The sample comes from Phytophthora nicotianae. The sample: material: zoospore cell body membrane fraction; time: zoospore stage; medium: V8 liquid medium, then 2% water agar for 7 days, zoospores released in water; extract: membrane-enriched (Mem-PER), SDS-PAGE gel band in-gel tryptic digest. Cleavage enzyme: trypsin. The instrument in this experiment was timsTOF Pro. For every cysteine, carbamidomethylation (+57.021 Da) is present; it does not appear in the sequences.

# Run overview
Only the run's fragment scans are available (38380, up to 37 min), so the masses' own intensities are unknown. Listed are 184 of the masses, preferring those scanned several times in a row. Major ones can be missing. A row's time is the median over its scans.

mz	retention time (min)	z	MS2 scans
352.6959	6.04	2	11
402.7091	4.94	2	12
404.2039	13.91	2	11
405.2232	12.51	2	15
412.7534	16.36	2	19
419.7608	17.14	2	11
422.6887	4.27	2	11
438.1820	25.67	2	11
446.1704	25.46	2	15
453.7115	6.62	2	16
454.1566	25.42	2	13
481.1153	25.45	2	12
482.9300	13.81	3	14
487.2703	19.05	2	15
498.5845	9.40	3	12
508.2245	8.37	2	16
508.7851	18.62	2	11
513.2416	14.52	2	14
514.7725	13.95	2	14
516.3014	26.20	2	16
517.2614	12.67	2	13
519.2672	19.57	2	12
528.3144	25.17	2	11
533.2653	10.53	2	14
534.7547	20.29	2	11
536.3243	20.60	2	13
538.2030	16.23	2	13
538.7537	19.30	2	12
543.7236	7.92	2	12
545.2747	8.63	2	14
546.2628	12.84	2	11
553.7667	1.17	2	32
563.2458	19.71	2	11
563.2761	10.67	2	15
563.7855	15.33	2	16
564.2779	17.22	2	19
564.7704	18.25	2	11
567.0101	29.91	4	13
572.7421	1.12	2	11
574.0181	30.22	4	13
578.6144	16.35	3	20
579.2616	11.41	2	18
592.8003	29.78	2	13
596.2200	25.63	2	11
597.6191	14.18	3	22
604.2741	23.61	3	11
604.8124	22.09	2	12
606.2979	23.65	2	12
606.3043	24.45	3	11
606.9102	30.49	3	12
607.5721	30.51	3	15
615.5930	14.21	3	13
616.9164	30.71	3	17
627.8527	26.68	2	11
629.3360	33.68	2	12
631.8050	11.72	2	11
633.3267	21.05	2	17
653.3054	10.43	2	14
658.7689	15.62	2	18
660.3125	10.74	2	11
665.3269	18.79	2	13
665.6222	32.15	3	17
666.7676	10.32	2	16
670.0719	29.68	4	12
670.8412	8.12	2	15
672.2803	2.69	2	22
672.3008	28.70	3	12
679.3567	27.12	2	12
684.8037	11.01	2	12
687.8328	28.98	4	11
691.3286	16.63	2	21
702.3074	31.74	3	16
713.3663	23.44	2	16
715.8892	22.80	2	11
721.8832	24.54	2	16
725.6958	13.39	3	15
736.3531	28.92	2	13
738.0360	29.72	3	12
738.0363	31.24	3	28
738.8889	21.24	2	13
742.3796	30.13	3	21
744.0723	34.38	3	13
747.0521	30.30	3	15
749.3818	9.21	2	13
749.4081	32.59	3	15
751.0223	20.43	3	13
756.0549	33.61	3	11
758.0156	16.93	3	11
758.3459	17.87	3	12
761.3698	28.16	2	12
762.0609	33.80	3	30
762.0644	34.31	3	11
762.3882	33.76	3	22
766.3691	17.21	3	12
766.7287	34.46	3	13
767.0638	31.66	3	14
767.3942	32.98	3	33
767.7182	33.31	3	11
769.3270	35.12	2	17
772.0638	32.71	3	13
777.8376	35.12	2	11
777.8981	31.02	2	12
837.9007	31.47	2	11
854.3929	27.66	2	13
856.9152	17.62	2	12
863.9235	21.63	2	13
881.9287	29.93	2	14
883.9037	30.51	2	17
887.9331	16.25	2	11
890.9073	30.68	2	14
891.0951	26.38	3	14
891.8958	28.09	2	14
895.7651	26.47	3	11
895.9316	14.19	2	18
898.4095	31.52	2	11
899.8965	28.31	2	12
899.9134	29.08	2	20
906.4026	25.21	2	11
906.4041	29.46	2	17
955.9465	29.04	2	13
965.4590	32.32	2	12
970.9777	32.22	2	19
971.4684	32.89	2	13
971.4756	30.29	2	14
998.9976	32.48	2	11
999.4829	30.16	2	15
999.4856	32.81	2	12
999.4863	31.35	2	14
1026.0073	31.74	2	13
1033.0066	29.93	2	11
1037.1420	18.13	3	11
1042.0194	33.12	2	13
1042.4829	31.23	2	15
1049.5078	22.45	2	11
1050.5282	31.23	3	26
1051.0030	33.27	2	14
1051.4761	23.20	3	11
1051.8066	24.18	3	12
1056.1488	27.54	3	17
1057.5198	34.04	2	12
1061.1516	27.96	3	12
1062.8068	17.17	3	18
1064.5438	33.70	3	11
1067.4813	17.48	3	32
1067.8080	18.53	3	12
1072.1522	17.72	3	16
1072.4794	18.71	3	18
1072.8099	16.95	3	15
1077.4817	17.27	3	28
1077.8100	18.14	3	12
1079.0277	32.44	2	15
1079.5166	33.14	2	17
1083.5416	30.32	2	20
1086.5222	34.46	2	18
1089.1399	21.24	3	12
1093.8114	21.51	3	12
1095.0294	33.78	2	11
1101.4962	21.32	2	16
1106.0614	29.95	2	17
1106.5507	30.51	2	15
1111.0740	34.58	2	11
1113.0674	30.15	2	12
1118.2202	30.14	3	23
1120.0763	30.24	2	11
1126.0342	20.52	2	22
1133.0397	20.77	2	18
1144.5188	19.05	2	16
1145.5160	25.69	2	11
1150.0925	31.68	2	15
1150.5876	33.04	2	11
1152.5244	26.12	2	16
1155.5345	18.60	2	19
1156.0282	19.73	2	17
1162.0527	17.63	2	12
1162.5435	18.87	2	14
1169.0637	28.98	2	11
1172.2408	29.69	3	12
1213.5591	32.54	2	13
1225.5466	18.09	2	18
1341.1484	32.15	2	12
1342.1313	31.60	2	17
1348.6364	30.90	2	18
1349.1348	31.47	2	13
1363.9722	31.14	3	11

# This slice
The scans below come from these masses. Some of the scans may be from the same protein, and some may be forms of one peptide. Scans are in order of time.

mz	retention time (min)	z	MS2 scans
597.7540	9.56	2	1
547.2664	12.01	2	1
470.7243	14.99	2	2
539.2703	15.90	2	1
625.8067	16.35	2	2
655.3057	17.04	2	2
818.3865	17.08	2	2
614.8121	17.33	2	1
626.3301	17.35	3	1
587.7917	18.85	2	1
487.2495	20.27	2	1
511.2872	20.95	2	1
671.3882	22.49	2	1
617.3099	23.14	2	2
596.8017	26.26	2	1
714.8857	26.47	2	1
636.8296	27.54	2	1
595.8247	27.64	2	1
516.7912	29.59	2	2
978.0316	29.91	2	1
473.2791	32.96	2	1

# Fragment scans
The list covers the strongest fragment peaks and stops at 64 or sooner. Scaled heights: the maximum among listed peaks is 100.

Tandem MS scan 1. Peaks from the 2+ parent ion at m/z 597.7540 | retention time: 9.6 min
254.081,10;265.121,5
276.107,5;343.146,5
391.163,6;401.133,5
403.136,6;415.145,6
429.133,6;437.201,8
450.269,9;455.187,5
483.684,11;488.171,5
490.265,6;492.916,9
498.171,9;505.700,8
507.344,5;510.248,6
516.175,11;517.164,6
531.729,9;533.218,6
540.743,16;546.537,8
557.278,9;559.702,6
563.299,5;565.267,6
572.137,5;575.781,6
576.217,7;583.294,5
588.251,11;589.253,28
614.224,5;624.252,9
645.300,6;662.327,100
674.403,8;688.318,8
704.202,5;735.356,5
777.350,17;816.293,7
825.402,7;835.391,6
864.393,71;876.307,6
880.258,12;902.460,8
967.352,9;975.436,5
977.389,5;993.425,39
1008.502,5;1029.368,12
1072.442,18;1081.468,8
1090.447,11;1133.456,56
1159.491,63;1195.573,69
Top hit: NSESDPDFQR
Match confidence: strong, 95%
Source protein: B30.2/SPRY domain-containing protein (L917_13431, W2KQK4)
Annotation:
391.163,internal DFQ
401.133,b4-NH3
415.145,internal SDPD
531.729,y9-H2O++
540.743,y9++
565.267,y4
589.253,parent-NH3++
645.300,y5-NH3
662.327,y5
777.350,y6
864.393,y7
975.436,y8-H2O
993.425,y8

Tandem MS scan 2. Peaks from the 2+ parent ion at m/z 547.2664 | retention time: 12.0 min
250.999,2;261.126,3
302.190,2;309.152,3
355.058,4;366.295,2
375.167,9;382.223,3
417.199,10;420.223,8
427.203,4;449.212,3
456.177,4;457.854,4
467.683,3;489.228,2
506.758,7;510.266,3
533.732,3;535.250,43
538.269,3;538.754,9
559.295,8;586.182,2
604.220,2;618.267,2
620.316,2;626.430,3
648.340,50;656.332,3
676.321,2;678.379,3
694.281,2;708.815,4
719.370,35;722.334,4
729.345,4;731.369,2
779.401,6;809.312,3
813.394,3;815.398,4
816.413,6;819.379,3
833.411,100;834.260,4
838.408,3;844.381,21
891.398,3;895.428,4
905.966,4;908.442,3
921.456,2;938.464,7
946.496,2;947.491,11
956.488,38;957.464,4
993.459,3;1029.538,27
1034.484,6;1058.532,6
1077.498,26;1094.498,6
Top hit: M(ox)INALDGTSR
Match confidence: very strong, 99%
Source protein: 1,3-beta-glucan synthase (L914_12095, W2N3C9)
Annotation:
261.126,b2
375.167,b3
420.223,y4
535.250,y5
538.269,parent-H2O++
538.754,parent-NH3++
559.295,b5
648.340,y6
719.370,y7
815.398,y8-H2O
833.411,y8
946.496,y9

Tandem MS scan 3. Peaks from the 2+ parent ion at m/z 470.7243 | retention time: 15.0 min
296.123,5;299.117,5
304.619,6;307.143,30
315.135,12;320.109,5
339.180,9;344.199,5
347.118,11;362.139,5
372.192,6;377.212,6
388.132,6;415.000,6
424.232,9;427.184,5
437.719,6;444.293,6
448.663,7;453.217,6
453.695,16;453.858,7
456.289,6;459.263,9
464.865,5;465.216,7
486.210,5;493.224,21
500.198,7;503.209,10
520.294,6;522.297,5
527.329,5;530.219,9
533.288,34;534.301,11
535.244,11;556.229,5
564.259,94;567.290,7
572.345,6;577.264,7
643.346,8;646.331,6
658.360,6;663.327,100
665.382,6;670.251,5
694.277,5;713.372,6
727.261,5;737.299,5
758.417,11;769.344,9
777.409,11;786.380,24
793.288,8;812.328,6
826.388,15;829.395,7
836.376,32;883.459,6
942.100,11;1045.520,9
Top hit: NYVAWCK
Match confidence: strong, 90%
Source protein: 1,3-beta-glucan synthase (L914_12095, W2N3C9)
Annotation:
307.143,y2
493.224,y3
564.259,y4
663.327,y5
826.388,y6

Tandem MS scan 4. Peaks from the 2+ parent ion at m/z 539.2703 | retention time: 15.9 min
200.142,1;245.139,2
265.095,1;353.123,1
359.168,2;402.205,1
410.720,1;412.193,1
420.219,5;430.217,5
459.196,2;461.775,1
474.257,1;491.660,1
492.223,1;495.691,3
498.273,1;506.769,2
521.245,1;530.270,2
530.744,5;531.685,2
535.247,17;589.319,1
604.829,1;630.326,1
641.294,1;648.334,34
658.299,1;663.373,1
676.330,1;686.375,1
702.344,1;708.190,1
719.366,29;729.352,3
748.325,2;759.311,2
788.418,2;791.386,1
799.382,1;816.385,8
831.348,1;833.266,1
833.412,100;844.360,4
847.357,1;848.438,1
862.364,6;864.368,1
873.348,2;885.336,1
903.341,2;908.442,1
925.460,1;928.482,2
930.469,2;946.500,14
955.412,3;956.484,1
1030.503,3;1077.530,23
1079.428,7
Compared with scan 2, the neutral mass is about 15.99 Da lighter. Recurring here: that scan's y4, y5, y6, y7, y8 and y9. Moved by the same mass: scan 2's b3 to 359.168.
Top hit: MINALDGTSR
Match confidence: very strong, 99%
Source protein: 1,3-beta-glucan synthase (L914_12095, W2N3C9)
Annotation:
359.168,b3
402.205,y4-H2O
420.219,y4
430.217,b4
530.270,parent-H2O++
535.247,y5
630.326,y6-H2O
641.294,b6-NH3
648.334,y6
702.344,y7-NH3
719.366,y7
816.385,b8
833.412,y8
928.482,y9-H2O
946.500,y9
1077.530,parent

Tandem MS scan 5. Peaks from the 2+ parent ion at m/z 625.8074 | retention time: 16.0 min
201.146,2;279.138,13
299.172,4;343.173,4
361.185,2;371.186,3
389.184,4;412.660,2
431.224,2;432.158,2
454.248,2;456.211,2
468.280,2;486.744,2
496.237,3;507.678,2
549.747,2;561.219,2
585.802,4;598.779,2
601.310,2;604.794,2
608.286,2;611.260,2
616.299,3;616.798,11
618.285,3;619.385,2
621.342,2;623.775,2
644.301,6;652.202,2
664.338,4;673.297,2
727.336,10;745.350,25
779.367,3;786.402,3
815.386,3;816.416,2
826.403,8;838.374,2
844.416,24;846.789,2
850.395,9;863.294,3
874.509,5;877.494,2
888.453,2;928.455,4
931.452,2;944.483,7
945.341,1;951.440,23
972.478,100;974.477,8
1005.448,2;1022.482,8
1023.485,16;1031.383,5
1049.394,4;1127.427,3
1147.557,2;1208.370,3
Top hit: NIATADALEGM(ox)K picked at isotope +1
Match confidence: moderate, 75%
Other possibilities: another sequence or form, very weak, 25%
Source protein: 1,3-beta-glucan synthase (L914_12095, W2N3C9), if the peptide is right
Annotation:
299.172,b3
616.299,parent-H2O++
616.798,parent-NH3++
664.338,y6
779.367,y7
786.402,y8-CH4SO
850.395,y8
951.440,y9
1005.448,y10-NH3
1022.482,y10
1023.485,y10 isotope

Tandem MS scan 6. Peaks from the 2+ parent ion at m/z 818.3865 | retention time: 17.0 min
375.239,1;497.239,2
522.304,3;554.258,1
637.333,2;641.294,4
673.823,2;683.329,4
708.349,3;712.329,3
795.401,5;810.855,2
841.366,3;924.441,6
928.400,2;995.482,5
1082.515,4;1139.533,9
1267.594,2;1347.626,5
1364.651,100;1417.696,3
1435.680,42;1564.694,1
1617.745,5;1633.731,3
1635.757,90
Top hit: AEAPQGSAESADFVTR
Match confidence: very strong, 99%
Source protein: 1,3-beta-glucan synthase (L914_12095, W2N3C9)
Annotation:
375.239,y3
497.239,b5
522.304,y4
554.258,b6
637.333,y5
641.294,b7
673.823,y13-H2O++
712.329,b8
795.401,y7
841.366,b9
924.441,y8
928.400,b10
995.482,y9
1082.515,y10
1139.533,y11
1267.594,y12
1347.626,y13-NH3
1364.651,y13
1435.680,y14
1635.757,parent

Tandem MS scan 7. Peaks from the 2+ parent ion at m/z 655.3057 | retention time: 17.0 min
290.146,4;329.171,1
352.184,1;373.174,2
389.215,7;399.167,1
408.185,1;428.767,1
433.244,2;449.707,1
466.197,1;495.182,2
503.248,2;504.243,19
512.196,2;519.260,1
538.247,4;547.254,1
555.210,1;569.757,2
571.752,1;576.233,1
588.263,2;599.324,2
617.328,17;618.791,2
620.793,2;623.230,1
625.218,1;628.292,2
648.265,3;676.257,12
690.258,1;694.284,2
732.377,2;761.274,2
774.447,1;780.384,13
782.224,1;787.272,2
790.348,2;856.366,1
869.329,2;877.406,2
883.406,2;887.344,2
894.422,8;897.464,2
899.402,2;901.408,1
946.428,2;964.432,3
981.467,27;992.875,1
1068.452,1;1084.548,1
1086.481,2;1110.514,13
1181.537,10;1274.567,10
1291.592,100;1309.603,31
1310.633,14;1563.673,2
Top hit: QAESNYLDVDR
Match confidence: very strong, 99%
Source protein: 1,3-beta-glucan synthase (L914_12095, W2N3C9)
Annotation:
290.146,y2
389.215,y3
504.243,y4
547.254,y9-NH3++
599.324,y5-H2O
617.328,y5
676.257,b6-NH3
780.384,y6
877.406,y7-NH3
894.422,y7
964.432,y8-NH3
981.467,y8
1110.514,y9
1181.537,y10
1309.603,parent

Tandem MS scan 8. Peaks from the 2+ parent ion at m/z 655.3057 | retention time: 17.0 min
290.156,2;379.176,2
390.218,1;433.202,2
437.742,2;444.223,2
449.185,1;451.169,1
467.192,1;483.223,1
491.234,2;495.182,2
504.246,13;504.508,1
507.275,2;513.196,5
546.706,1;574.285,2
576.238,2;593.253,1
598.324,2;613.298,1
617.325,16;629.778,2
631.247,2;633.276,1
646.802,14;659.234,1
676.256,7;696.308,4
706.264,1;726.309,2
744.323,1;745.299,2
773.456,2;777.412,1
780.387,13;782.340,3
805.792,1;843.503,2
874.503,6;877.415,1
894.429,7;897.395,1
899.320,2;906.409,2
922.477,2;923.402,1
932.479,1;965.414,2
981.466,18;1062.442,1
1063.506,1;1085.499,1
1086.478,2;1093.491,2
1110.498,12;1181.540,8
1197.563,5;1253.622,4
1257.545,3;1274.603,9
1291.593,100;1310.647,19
Same precursor as scan 7 and at about the same time. The peaks in common include scan 7's y5, y6, y7, y8, y9 and y10.
Top hit: QAESNYLDVDR
Match confidence: very strong, 99%
Source protein: 1,3-beta-glucan synthase (L914_12095, W2N3C9)
Annotation:
491.234,y8++
513.196,b5-NH3
617.325,y5
676.256,b6-NH3
780.387,y6
894.429,y7
981.466,y8
1110.498,y9
1181.540,y10

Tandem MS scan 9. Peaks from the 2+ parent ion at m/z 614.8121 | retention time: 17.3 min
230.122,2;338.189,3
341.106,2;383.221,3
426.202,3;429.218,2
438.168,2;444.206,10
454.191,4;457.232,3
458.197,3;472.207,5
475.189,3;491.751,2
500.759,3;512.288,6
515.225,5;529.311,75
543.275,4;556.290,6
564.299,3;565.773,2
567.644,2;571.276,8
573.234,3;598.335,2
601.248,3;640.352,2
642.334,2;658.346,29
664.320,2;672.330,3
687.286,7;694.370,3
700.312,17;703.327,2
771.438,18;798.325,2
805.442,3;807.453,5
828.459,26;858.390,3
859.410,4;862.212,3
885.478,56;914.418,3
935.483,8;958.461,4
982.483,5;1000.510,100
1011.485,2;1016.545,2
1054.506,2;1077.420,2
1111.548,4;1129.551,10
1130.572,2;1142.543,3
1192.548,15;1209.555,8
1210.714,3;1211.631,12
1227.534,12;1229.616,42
Top hit: VEDGGLEPGLSR
Match confidence: very strong, 99%
Source protein: B30.2/SPRY domain-containing protein (L917_13431, W2KQK4)
Annotation:
491.751,y10-H2O++
500.759,y10++
512.288,y5-NH3
529.311,y5
543.275,a6
571.276,b6
640.352,y6-H2O
658.346,y6
700.312,b7
771.438,y7
828.459,y8
885.478,y9
1000.510,y10
1054.506,b11
1111.548,y11-H2O
1129.551,y11

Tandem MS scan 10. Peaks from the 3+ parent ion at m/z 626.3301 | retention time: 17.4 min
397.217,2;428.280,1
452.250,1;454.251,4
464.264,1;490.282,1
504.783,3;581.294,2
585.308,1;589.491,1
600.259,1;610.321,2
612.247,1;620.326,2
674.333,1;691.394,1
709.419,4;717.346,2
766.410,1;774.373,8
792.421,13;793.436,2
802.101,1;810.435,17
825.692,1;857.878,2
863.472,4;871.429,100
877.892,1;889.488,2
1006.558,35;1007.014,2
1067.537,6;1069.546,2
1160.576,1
Top hit: KPSPEAVTPVPGGGEGELR
Match confidence: strong, 90%
Source protein: 1,3-beta-glucan synthase (L914_12095, W2N3C9)
Annotation:
454.251,b9++
581.294,internal PSPEAV
585.308,y5-H2O
610.321,b6
620.326,parent-H2O+++
717.346,y7
774.373,y8
792.421,b8-H2O
810.435,b8
871.429,y9
889.488,b9-H2O
1006.558,b10
1067.537,y11

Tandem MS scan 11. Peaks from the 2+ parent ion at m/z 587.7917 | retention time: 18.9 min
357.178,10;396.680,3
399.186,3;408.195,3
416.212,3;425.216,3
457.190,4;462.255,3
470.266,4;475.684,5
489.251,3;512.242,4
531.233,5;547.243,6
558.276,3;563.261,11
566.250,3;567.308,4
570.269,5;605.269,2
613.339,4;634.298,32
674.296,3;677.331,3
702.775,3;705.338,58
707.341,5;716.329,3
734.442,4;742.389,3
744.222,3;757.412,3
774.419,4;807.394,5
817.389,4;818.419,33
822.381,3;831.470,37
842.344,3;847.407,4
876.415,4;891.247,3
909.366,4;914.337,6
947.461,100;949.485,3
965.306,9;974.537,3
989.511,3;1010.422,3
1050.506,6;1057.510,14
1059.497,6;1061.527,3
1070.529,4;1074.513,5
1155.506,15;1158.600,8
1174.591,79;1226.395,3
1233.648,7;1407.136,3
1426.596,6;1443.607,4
Top hit: VQELAACLDR
Match confidence: strong, 90%
Source protein: B30.2/SPRY domain-containing protein (L917_13431, W2KQK4)
Annotation:
357.178,b3
470.266,b4
563.261,y4
634.298,y5
705.338,y6
818.419,y7
947.461,y8
1057.510,y9-H2O
1174.591,parent

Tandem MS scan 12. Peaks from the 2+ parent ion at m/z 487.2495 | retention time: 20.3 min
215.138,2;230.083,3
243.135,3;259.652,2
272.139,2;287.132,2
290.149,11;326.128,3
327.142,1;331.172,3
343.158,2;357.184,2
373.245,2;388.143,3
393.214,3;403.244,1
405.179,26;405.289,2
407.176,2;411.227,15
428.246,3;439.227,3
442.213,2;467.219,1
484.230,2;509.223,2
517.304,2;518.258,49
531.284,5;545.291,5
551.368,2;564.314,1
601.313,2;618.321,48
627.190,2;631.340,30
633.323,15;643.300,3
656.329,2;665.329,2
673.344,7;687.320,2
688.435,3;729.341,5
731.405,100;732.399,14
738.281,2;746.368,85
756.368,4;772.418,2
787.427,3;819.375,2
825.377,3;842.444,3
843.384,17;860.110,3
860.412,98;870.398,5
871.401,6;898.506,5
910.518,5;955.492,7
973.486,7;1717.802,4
Top hit: LNDLLDDR
Match confidence: very strong, 99%
Source protein: 1,3-beta-glucan synthase (L914_12095, W2N3C9)
Annotation:
272.139,y2-H2O
290.149,y2
343.158,b3
388.143,y3-NH3
405.179,y3
439.227,b4-NH3
518.258,y4
631.340,y5
729.341,y6-NH3
746.368,y6
843.384,y7-NH3
860.412,y7

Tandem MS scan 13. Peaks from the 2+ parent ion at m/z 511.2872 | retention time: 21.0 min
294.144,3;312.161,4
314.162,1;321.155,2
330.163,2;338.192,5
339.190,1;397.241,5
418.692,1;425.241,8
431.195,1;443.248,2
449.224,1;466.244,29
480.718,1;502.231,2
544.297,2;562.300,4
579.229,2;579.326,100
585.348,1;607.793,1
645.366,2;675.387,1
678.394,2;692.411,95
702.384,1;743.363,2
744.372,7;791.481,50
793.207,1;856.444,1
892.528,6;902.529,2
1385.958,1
Top hit: ETVILQYR
Match confidence: very strong, 99%
Source protein: 1,3-beta-glucan synthase (L914_12095, W2N3C9)
Annotation:
321.155,y2-NH3
330.163,b3
338.192,y5-NH3++
425.241,b4-H2O
443.248,b4
466.244,y3
562.300,y4-NH3
579.326,y4
675.387,y5-NH3
692.411,y5
791.481,y6
892.528,y7

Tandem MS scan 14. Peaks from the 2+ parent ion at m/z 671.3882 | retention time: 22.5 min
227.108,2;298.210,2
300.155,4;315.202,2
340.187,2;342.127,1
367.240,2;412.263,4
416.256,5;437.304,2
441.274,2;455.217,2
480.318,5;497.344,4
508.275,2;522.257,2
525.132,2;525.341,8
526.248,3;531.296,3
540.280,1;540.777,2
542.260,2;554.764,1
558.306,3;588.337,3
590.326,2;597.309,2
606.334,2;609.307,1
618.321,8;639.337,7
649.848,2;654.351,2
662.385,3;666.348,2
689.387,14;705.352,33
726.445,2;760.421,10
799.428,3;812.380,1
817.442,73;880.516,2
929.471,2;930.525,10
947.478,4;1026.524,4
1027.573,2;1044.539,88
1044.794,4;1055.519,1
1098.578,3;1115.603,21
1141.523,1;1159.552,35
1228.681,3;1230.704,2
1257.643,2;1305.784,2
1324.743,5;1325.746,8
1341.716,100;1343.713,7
Top hit: LLANLGATTATPAK
Match confidence: very strong, 99%
Source protein: B30.2/SPRY domain-containing protein (L917_13431, W2KQK4)
Annotation:
298.210,b3
315.202,y3
412.263,b4
416.256,y4
497.344,a5
525.341,b5
558.306,y12++
588.337,y6
606.334,y13-NH3++
662.385,parent-H2O++
689.387,y7
760.421,y8
799.428,y9-H2O
817.442,y9
930.525,y10
1027.573,b11
1098.578,y12-NH3
1115.603,y12
1228.681,y13
Probably co-isolated: ALDPEISSGEGLR (2+), giving b3 300.155, b5 526.248, y6 618.321, b6 639.337, y7 705.352, y9 947.478, y10 1044.539, y11 1159.552

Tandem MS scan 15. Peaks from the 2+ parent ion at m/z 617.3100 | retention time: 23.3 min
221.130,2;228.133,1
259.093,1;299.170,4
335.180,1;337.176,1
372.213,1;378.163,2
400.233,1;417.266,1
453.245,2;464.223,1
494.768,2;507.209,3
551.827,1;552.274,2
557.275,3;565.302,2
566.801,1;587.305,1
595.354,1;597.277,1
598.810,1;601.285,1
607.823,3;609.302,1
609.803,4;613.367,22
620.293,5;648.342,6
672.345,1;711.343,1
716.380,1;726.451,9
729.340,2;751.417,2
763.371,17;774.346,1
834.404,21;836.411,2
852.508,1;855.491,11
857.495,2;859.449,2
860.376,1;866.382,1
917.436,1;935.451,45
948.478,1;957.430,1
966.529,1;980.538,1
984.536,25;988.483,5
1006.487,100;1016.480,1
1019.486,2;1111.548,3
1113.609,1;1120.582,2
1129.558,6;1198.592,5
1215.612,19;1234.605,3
Top hit: NIATADALEGMK
Match confidence: very strong, 99%
Source protein: 1,3-beta-glucan synthase (L914_12095, W2N3C9)
Annotation:
228.133,b2
299.170,b3
335.180,y3
453.245,b5-H2O
464.223,y4
648.342,y6
763.371,y7
834.404,y8
917.436,y9-H2O
935.451,y9
988.483,y10-H2O
1006.487,y10
Probably co-isolated: TFEELPVAAQK (2+), giving b4 507.209, y6 613.367, b5 620.293, y7 726.451, y8 855.491, y9 984.536

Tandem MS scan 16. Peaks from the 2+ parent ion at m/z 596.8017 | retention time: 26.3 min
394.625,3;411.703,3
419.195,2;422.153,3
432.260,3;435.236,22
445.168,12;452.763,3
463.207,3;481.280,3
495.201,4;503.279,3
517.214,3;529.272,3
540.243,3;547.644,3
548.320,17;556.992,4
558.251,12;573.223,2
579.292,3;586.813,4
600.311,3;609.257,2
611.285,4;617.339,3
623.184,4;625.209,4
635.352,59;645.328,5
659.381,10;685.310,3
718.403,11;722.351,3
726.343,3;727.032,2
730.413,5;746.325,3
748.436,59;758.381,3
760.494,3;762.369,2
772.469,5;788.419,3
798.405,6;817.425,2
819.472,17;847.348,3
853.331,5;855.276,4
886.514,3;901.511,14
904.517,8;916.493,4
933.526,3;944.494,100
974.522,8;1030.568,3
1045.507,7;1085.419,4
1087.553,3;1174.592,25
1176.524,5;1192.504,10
Top hit: DSGNALSLPYR
Match confidence: very strong, 99%
Source protein: B30.2/SPRY domain-containing protein (L917_13431, W2KQK4)
Annotation:
435.236,y3
445.168,b5
540.243,b6-H2O
548.320,y4
558.251,b6
617.339,y5-H2O
635.352,y5
748.436,y6
819.472,y7
916.493,y8-NH3

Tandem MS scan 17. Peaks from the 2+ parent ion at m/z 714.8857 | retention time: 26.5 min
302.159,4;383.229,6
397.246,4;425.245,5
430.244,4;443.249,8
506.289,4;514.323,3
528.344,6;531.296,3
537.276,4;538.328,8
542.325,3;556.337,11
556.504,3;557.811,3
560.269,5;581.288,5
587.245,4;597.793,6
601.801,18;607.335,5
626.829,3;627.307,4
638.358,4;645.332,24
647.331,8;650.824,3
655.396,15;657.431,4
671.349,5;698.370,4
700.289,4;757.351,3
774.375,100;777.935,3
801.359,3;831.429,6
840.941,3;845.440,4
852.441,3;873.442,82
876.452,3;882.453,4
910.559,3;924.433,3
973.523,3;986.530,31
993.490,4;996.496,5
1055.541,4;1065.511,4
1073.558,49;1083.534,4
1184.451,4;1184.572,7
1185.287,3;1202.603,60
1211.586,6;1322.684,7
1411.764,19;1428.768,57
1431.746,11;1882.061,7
Top hit: LIESLVENEQVR
Match confidence: very strong, 99%
Source protein: B30.2/SPRY domain-containing protein (L917_13431, W2KQK4)
Annotation:
425.245,b4-H2O
443.249,b4
531.296,y4
537.276,y9++
538.328,b5-H2O
556.337,b5
601.801,y10++
645.332,y5
655.396,b6
757.351,y6-NH3
774.375,y6
873.442,y7
986.530,y8
1055.541,y9-H2O
1073.558,y9
1184.572,y10-H2O
1202.603,y10
1428.768,parent

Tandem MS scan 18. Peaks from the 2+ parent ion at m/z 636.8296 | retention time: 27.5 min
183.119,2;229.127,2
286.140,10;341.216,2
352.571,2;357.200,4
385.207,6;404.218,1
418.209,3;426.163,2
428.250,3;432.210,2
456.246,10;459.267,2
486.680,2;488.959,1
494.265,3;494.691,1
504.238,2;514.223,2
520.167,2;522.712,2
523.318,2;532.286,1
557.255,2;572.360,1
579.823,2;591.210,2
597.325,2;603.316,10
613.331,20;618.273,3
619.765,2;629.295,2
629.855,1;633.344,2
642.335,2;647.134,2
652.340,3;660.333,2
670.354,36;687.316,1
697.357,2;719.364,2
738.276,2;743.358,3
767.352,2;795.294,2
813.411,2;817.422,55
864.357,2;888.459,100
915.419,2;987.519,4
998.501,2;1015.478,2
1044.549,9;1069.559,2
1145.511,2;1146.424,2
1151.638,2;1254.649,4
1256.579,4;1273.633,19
Top hit: DLGVAFGPGGTGPK
Match confidence: strong, 90%
Source protein: B30.2/SPRY domain-containing protein (L917_13431, W2KQK4)
Annotation:
286.140,b3
341.216,internal LGVA
385.207,b4
428.250,a5
456.246,b5
494.265,y11++
603.316,b6
613.331,y7
652.340,y8-H2O
660.333,b7
670.354,y8
817.422,y9
888.459,y10
987.519,y11
1044.549,y12

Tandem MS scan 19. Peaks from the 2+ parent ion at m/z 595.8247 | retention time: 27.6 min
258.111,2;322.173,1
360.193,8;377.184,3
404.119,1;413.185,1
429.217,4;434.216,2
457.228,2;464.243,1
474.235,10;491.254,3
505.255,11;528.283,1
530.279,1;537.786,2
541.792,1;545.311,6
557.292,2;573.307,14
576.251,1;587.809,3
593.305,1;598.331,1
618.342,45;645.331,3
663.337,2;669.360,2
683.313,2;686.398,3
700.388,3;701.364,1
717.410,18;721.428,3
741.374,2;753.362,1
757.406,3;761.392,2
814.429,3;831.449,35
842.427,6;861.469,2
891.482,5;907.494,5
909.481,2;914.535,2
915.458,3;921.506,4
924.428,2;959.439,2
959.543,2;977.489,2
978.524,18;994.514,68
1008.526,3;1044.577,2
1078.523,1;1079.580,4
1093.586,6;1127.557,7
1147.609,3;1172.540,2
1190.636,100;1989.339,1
Top hit: PVYNVIAQMR
Match confidence: very strong, 99%
Source protein: 1,3-beta-glucan synthase (L914_12095, W2N3C9)
Annotation:
360.193,b3
377.184,internal VYN
434.216,y3
474.235,b4
505.255,y4
545.311,a5
573.307,b5
618.342,y5
669.360,b6-NH3
686.398,b6
700.388,y6-NH3
717.410,y6
814.429,y7-NH3
831.449,y7
977.489,y8-NH3
994.514,y8
1093.586,y9
1190.636,parent

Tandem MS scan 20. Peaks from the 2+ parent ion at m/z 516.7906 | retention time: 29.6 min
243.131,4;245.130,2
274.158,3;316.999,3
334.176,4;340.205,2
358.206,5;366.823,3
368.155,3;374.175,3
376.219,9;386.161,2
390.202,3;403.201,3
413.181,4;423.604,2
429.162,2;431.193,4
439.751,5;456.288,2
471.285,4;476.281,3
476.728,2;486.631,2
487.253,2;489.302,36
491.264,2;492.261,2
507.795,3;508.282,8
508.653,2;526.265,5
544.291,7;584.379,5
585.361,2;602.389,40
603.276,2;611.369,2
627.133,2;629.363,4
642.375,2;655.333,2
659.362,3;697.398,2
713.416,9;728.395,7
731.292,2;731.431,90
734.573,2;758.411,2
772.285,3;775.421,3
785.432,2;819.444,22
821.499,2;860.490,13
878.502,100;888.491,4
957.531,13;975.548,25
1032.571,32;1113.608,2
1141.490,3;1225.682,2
Top hit: GPFELLQTK
Match confidence: very strong, 99%
Source protein: 1,3-beta-glucan synthase (L914_12095, W2N3C9)
Annotation:
245.130,internal PF
274.158,a3
358.206,y3-H2O
376.219,y3
390.202,internal FEL
403.201,a4
413.181,b4-H2O
431.193,b4
439.751,y7++
471.285,y4-H2O
487.253,internal PFEL
489.302,y4
508.282,parent-NH3++
526.265,b5-H2O
584.379,y5-H2O
585.361,y5-NH3
602.389,y5
713.416,y6-H2O
728.395,internal PFELLQ
731.431,y6
785.432,b7
860.490,y7-H2O
878.502,y7
957.531,y8-H2O
975.548,y8
1032.571,parent

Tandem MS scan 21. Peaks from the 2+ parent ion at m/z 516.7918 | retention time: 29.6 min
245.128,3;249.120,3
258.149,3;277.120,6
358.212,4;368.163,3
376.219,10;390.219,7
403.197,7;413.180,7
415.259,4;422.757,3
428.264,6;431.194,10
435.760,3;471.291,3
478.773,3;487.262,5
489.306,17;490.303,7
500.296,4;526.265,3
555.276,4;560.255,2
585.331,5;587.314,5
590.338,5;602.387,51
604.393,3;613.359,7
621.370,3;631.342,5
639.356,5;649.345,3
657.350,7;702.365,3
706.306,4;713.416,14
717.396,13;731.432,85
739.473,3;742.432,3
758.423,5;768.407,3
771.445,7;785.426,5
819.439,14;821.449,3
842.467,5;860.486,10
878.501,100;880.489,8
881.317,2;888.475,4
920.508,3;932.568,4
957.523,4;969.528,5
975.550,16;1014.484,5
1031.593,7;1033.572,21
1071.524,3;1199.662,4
Same precursor as scan 20 and at about the same time. The peaks in common include scan 20's b4, b7, y3, y4, y5, y6, y7 and y8.
Top hit: GPFELLQTK
Match confidence: very strong, 99%
Source protein: 1,3-beta-glucan synthase (L914_12095, W2N3C9)
Annotation:
245.128,internal PF
277.120,internal FE
358.212,y3-H2O
376.219,y3
403.197,a4
413.180,b4-H2O
431.194,b4
471.291,y4-H2O
489.306,y4
526.265,b5-H2O
602.387,y5
639.356,b6-H2O
657.350,b6
713.416,y6-H2O
731.432,y6
768.407,b7-NH3
785.426,b7
860.486,y7-H2O
878.501,y7
975.550,y8

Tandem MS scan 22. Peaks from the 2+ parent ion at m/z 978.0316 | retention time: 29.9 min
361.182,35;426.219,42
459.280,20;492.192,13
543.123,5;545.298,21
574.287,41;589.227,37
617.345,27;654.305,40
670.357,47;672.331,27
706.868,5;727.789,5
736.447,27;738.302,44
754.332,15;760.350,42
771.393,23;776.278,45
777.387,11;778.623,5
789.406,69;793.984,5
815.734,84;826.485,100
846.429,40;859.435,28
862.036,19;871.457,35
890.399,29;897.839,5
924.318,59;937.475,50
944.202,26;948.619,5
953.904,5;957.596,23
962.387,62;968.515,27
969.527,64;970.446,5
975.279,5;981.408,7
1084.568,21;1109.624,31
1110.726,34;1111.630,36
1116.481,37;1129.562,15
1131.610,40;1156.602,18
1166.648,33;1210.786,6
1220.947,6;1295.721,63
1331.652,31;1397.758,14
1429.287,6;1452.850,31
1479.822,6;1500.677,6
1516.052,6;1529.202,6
Top hit: VVVSSSTEGPVSPLIAADAR
Match confidence: weak, 45%
Other possibilities: another sequence or form, weak, 55%
Source protein: B30.2/SPRY domain-containing protein (L917_13431, W2KQK4), if the peptide is right
Annotation:
361.182,y3
771.393,b8-H2O
777.387,y16-NH3++
789.406,b8
826.485,y8
846.429,b9
969.527,parent-NH3++
1109.624,y11
1129.562,b12
1166.648,y12
1295.721,y13

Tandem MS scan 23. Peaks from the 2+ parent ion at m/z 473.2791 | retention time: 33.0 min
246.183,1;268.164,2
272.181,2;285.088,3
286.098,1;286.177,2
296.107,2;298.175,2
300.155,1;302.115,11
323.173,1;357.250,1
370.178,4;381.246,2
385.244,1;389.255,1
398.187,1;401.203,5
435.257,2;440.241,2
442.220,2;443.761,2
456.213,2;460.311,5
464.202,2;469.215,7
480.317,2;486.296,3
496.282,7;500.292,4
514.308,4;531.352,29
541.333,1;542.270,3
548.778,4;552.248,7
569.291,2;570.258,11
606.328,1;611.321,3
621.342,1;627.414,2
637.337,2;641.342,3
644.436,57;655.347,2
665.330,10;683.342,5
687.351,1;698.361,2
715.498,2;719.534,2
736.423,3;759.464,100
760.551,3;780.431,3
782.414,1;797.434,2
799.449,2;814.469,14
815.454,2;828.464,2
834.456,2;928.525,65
Top hit: WDIATLVK
Match confidence: strong, 90%
Source protein: 1,3-beta-glucan synthase (L914_12095, W2N3C9)
Annotation:
246.183,y2
268.164,internal IAT-H2O
286.177,internal IAT
300.155,internal DIA
302.115,b2
385.244,internal ATLV
401.203,internal DIAT
460.311,y4
531.352,y5
627.414,y6-NH3
644.436,y6
759.464,y7

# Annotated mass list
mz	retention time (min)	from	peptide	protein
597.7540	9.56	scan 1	NSESDPDFQR	B30.2/SPRY domain-containing protein (W2KQK4)
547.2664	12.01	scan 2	M(ox)INALDGTSR	1,3-beta-glucan synthase (W2N3C9)
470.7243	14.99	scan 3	NYVAWCK	1,3-beta-glucan synthase (W2N3C9)
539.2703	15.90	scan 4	MINALDGTSR	1,3-beta-glucan synthase (W2N3C9)
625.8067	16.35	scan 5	NIATADALEGM(ox)K picked at isotope +1 (uncertain)	1,3-beta-glucan synthase (W2N3C9), if the peptide is right
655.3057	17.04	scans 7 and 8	QAESNYLDVDR	1,3-beta-glucan synthase (W2N3C9)
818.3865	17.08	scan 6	AEAPQGSAESADFVTR	1,3-beta-glucan synthase (W2N3C9)
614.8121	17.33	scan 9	VEDGGLEPGLSR	B30.2/SPRY domain-containing protein (W2KQK4)
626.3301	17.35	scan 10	KPSPEAVTPVPGGGEGELR	1,3-beta-glucan synthase (W2N3C9)
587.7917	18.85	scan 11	VQELAACLDR	B30.2/SPRY domain-containing protein (W2KQK4)
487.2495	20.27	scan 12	LNDLLDDR	1,3-beta-glucan synthase (W2N3C9)
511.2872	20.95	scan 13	ETVILQYR	1,3-beta-glucan synthase (W2N3C9)
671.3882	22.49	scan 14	LLANLGATTATPAK	B30.2/SPRY domain-containing protein (W2KQK4)
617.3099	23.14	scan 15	NIATADALEGMK	1,3-beta-glucan synthase (W2N3C9)
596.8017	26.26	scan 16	DSGNALSLPYR	B30.2/SPRY domain-containing protein (W2KQK4)
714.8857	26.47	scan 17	LIESLVENEQVR	B30.2/SPRY domain-containing protein (W2KQK4)
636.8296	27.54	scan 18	DLGVAFGPGGTGPK	B30.2/SPRY domain-containing protein (W2KQK4)
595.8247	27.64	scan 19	PVYNVIAQMR	1,3-beta-glucan synthase (W2N3C9)
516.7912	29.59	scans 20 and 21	GPFELLQTK	1,3-beta-glucan synthase (W2N3C9)
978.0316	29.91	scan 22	VVVSSSTEGPVSPLIAADAR (only a guess)	B30.2/SPRY domain-containing protein (W2KQK4), if the peptide is right
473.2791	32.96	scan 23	WDIATLVK	1,3-beta-glucan synthase (W2N3C9)

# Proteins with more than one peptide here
- Scans 1, 9, 11, 14, 16, 17 and 18: 7 peptides of B30.2/SPRY domain-containing protein (L917_13431, W2KQK4). These scans cover residues 4904-4915, 5095-5104, 5396-5416, 5624-5637, 5941-5954 and 5980-5991 of its 6742 residues. Scan 22 may belong here too.
- Scans 2, 3, 4, 6, 7, 8, 10, 12, 13, 15, 19, 20, 21 and 23: 11 peptides of 1,3-beta-glucan synthase (L914_12095, W2N3C9). These scans cover residues 16-26, 42-50, 78-93, 106-112, 187-196, 424-433, 567-585, 607-622 and 656-675 of its 2447 residues. Scan 5 may belong here too.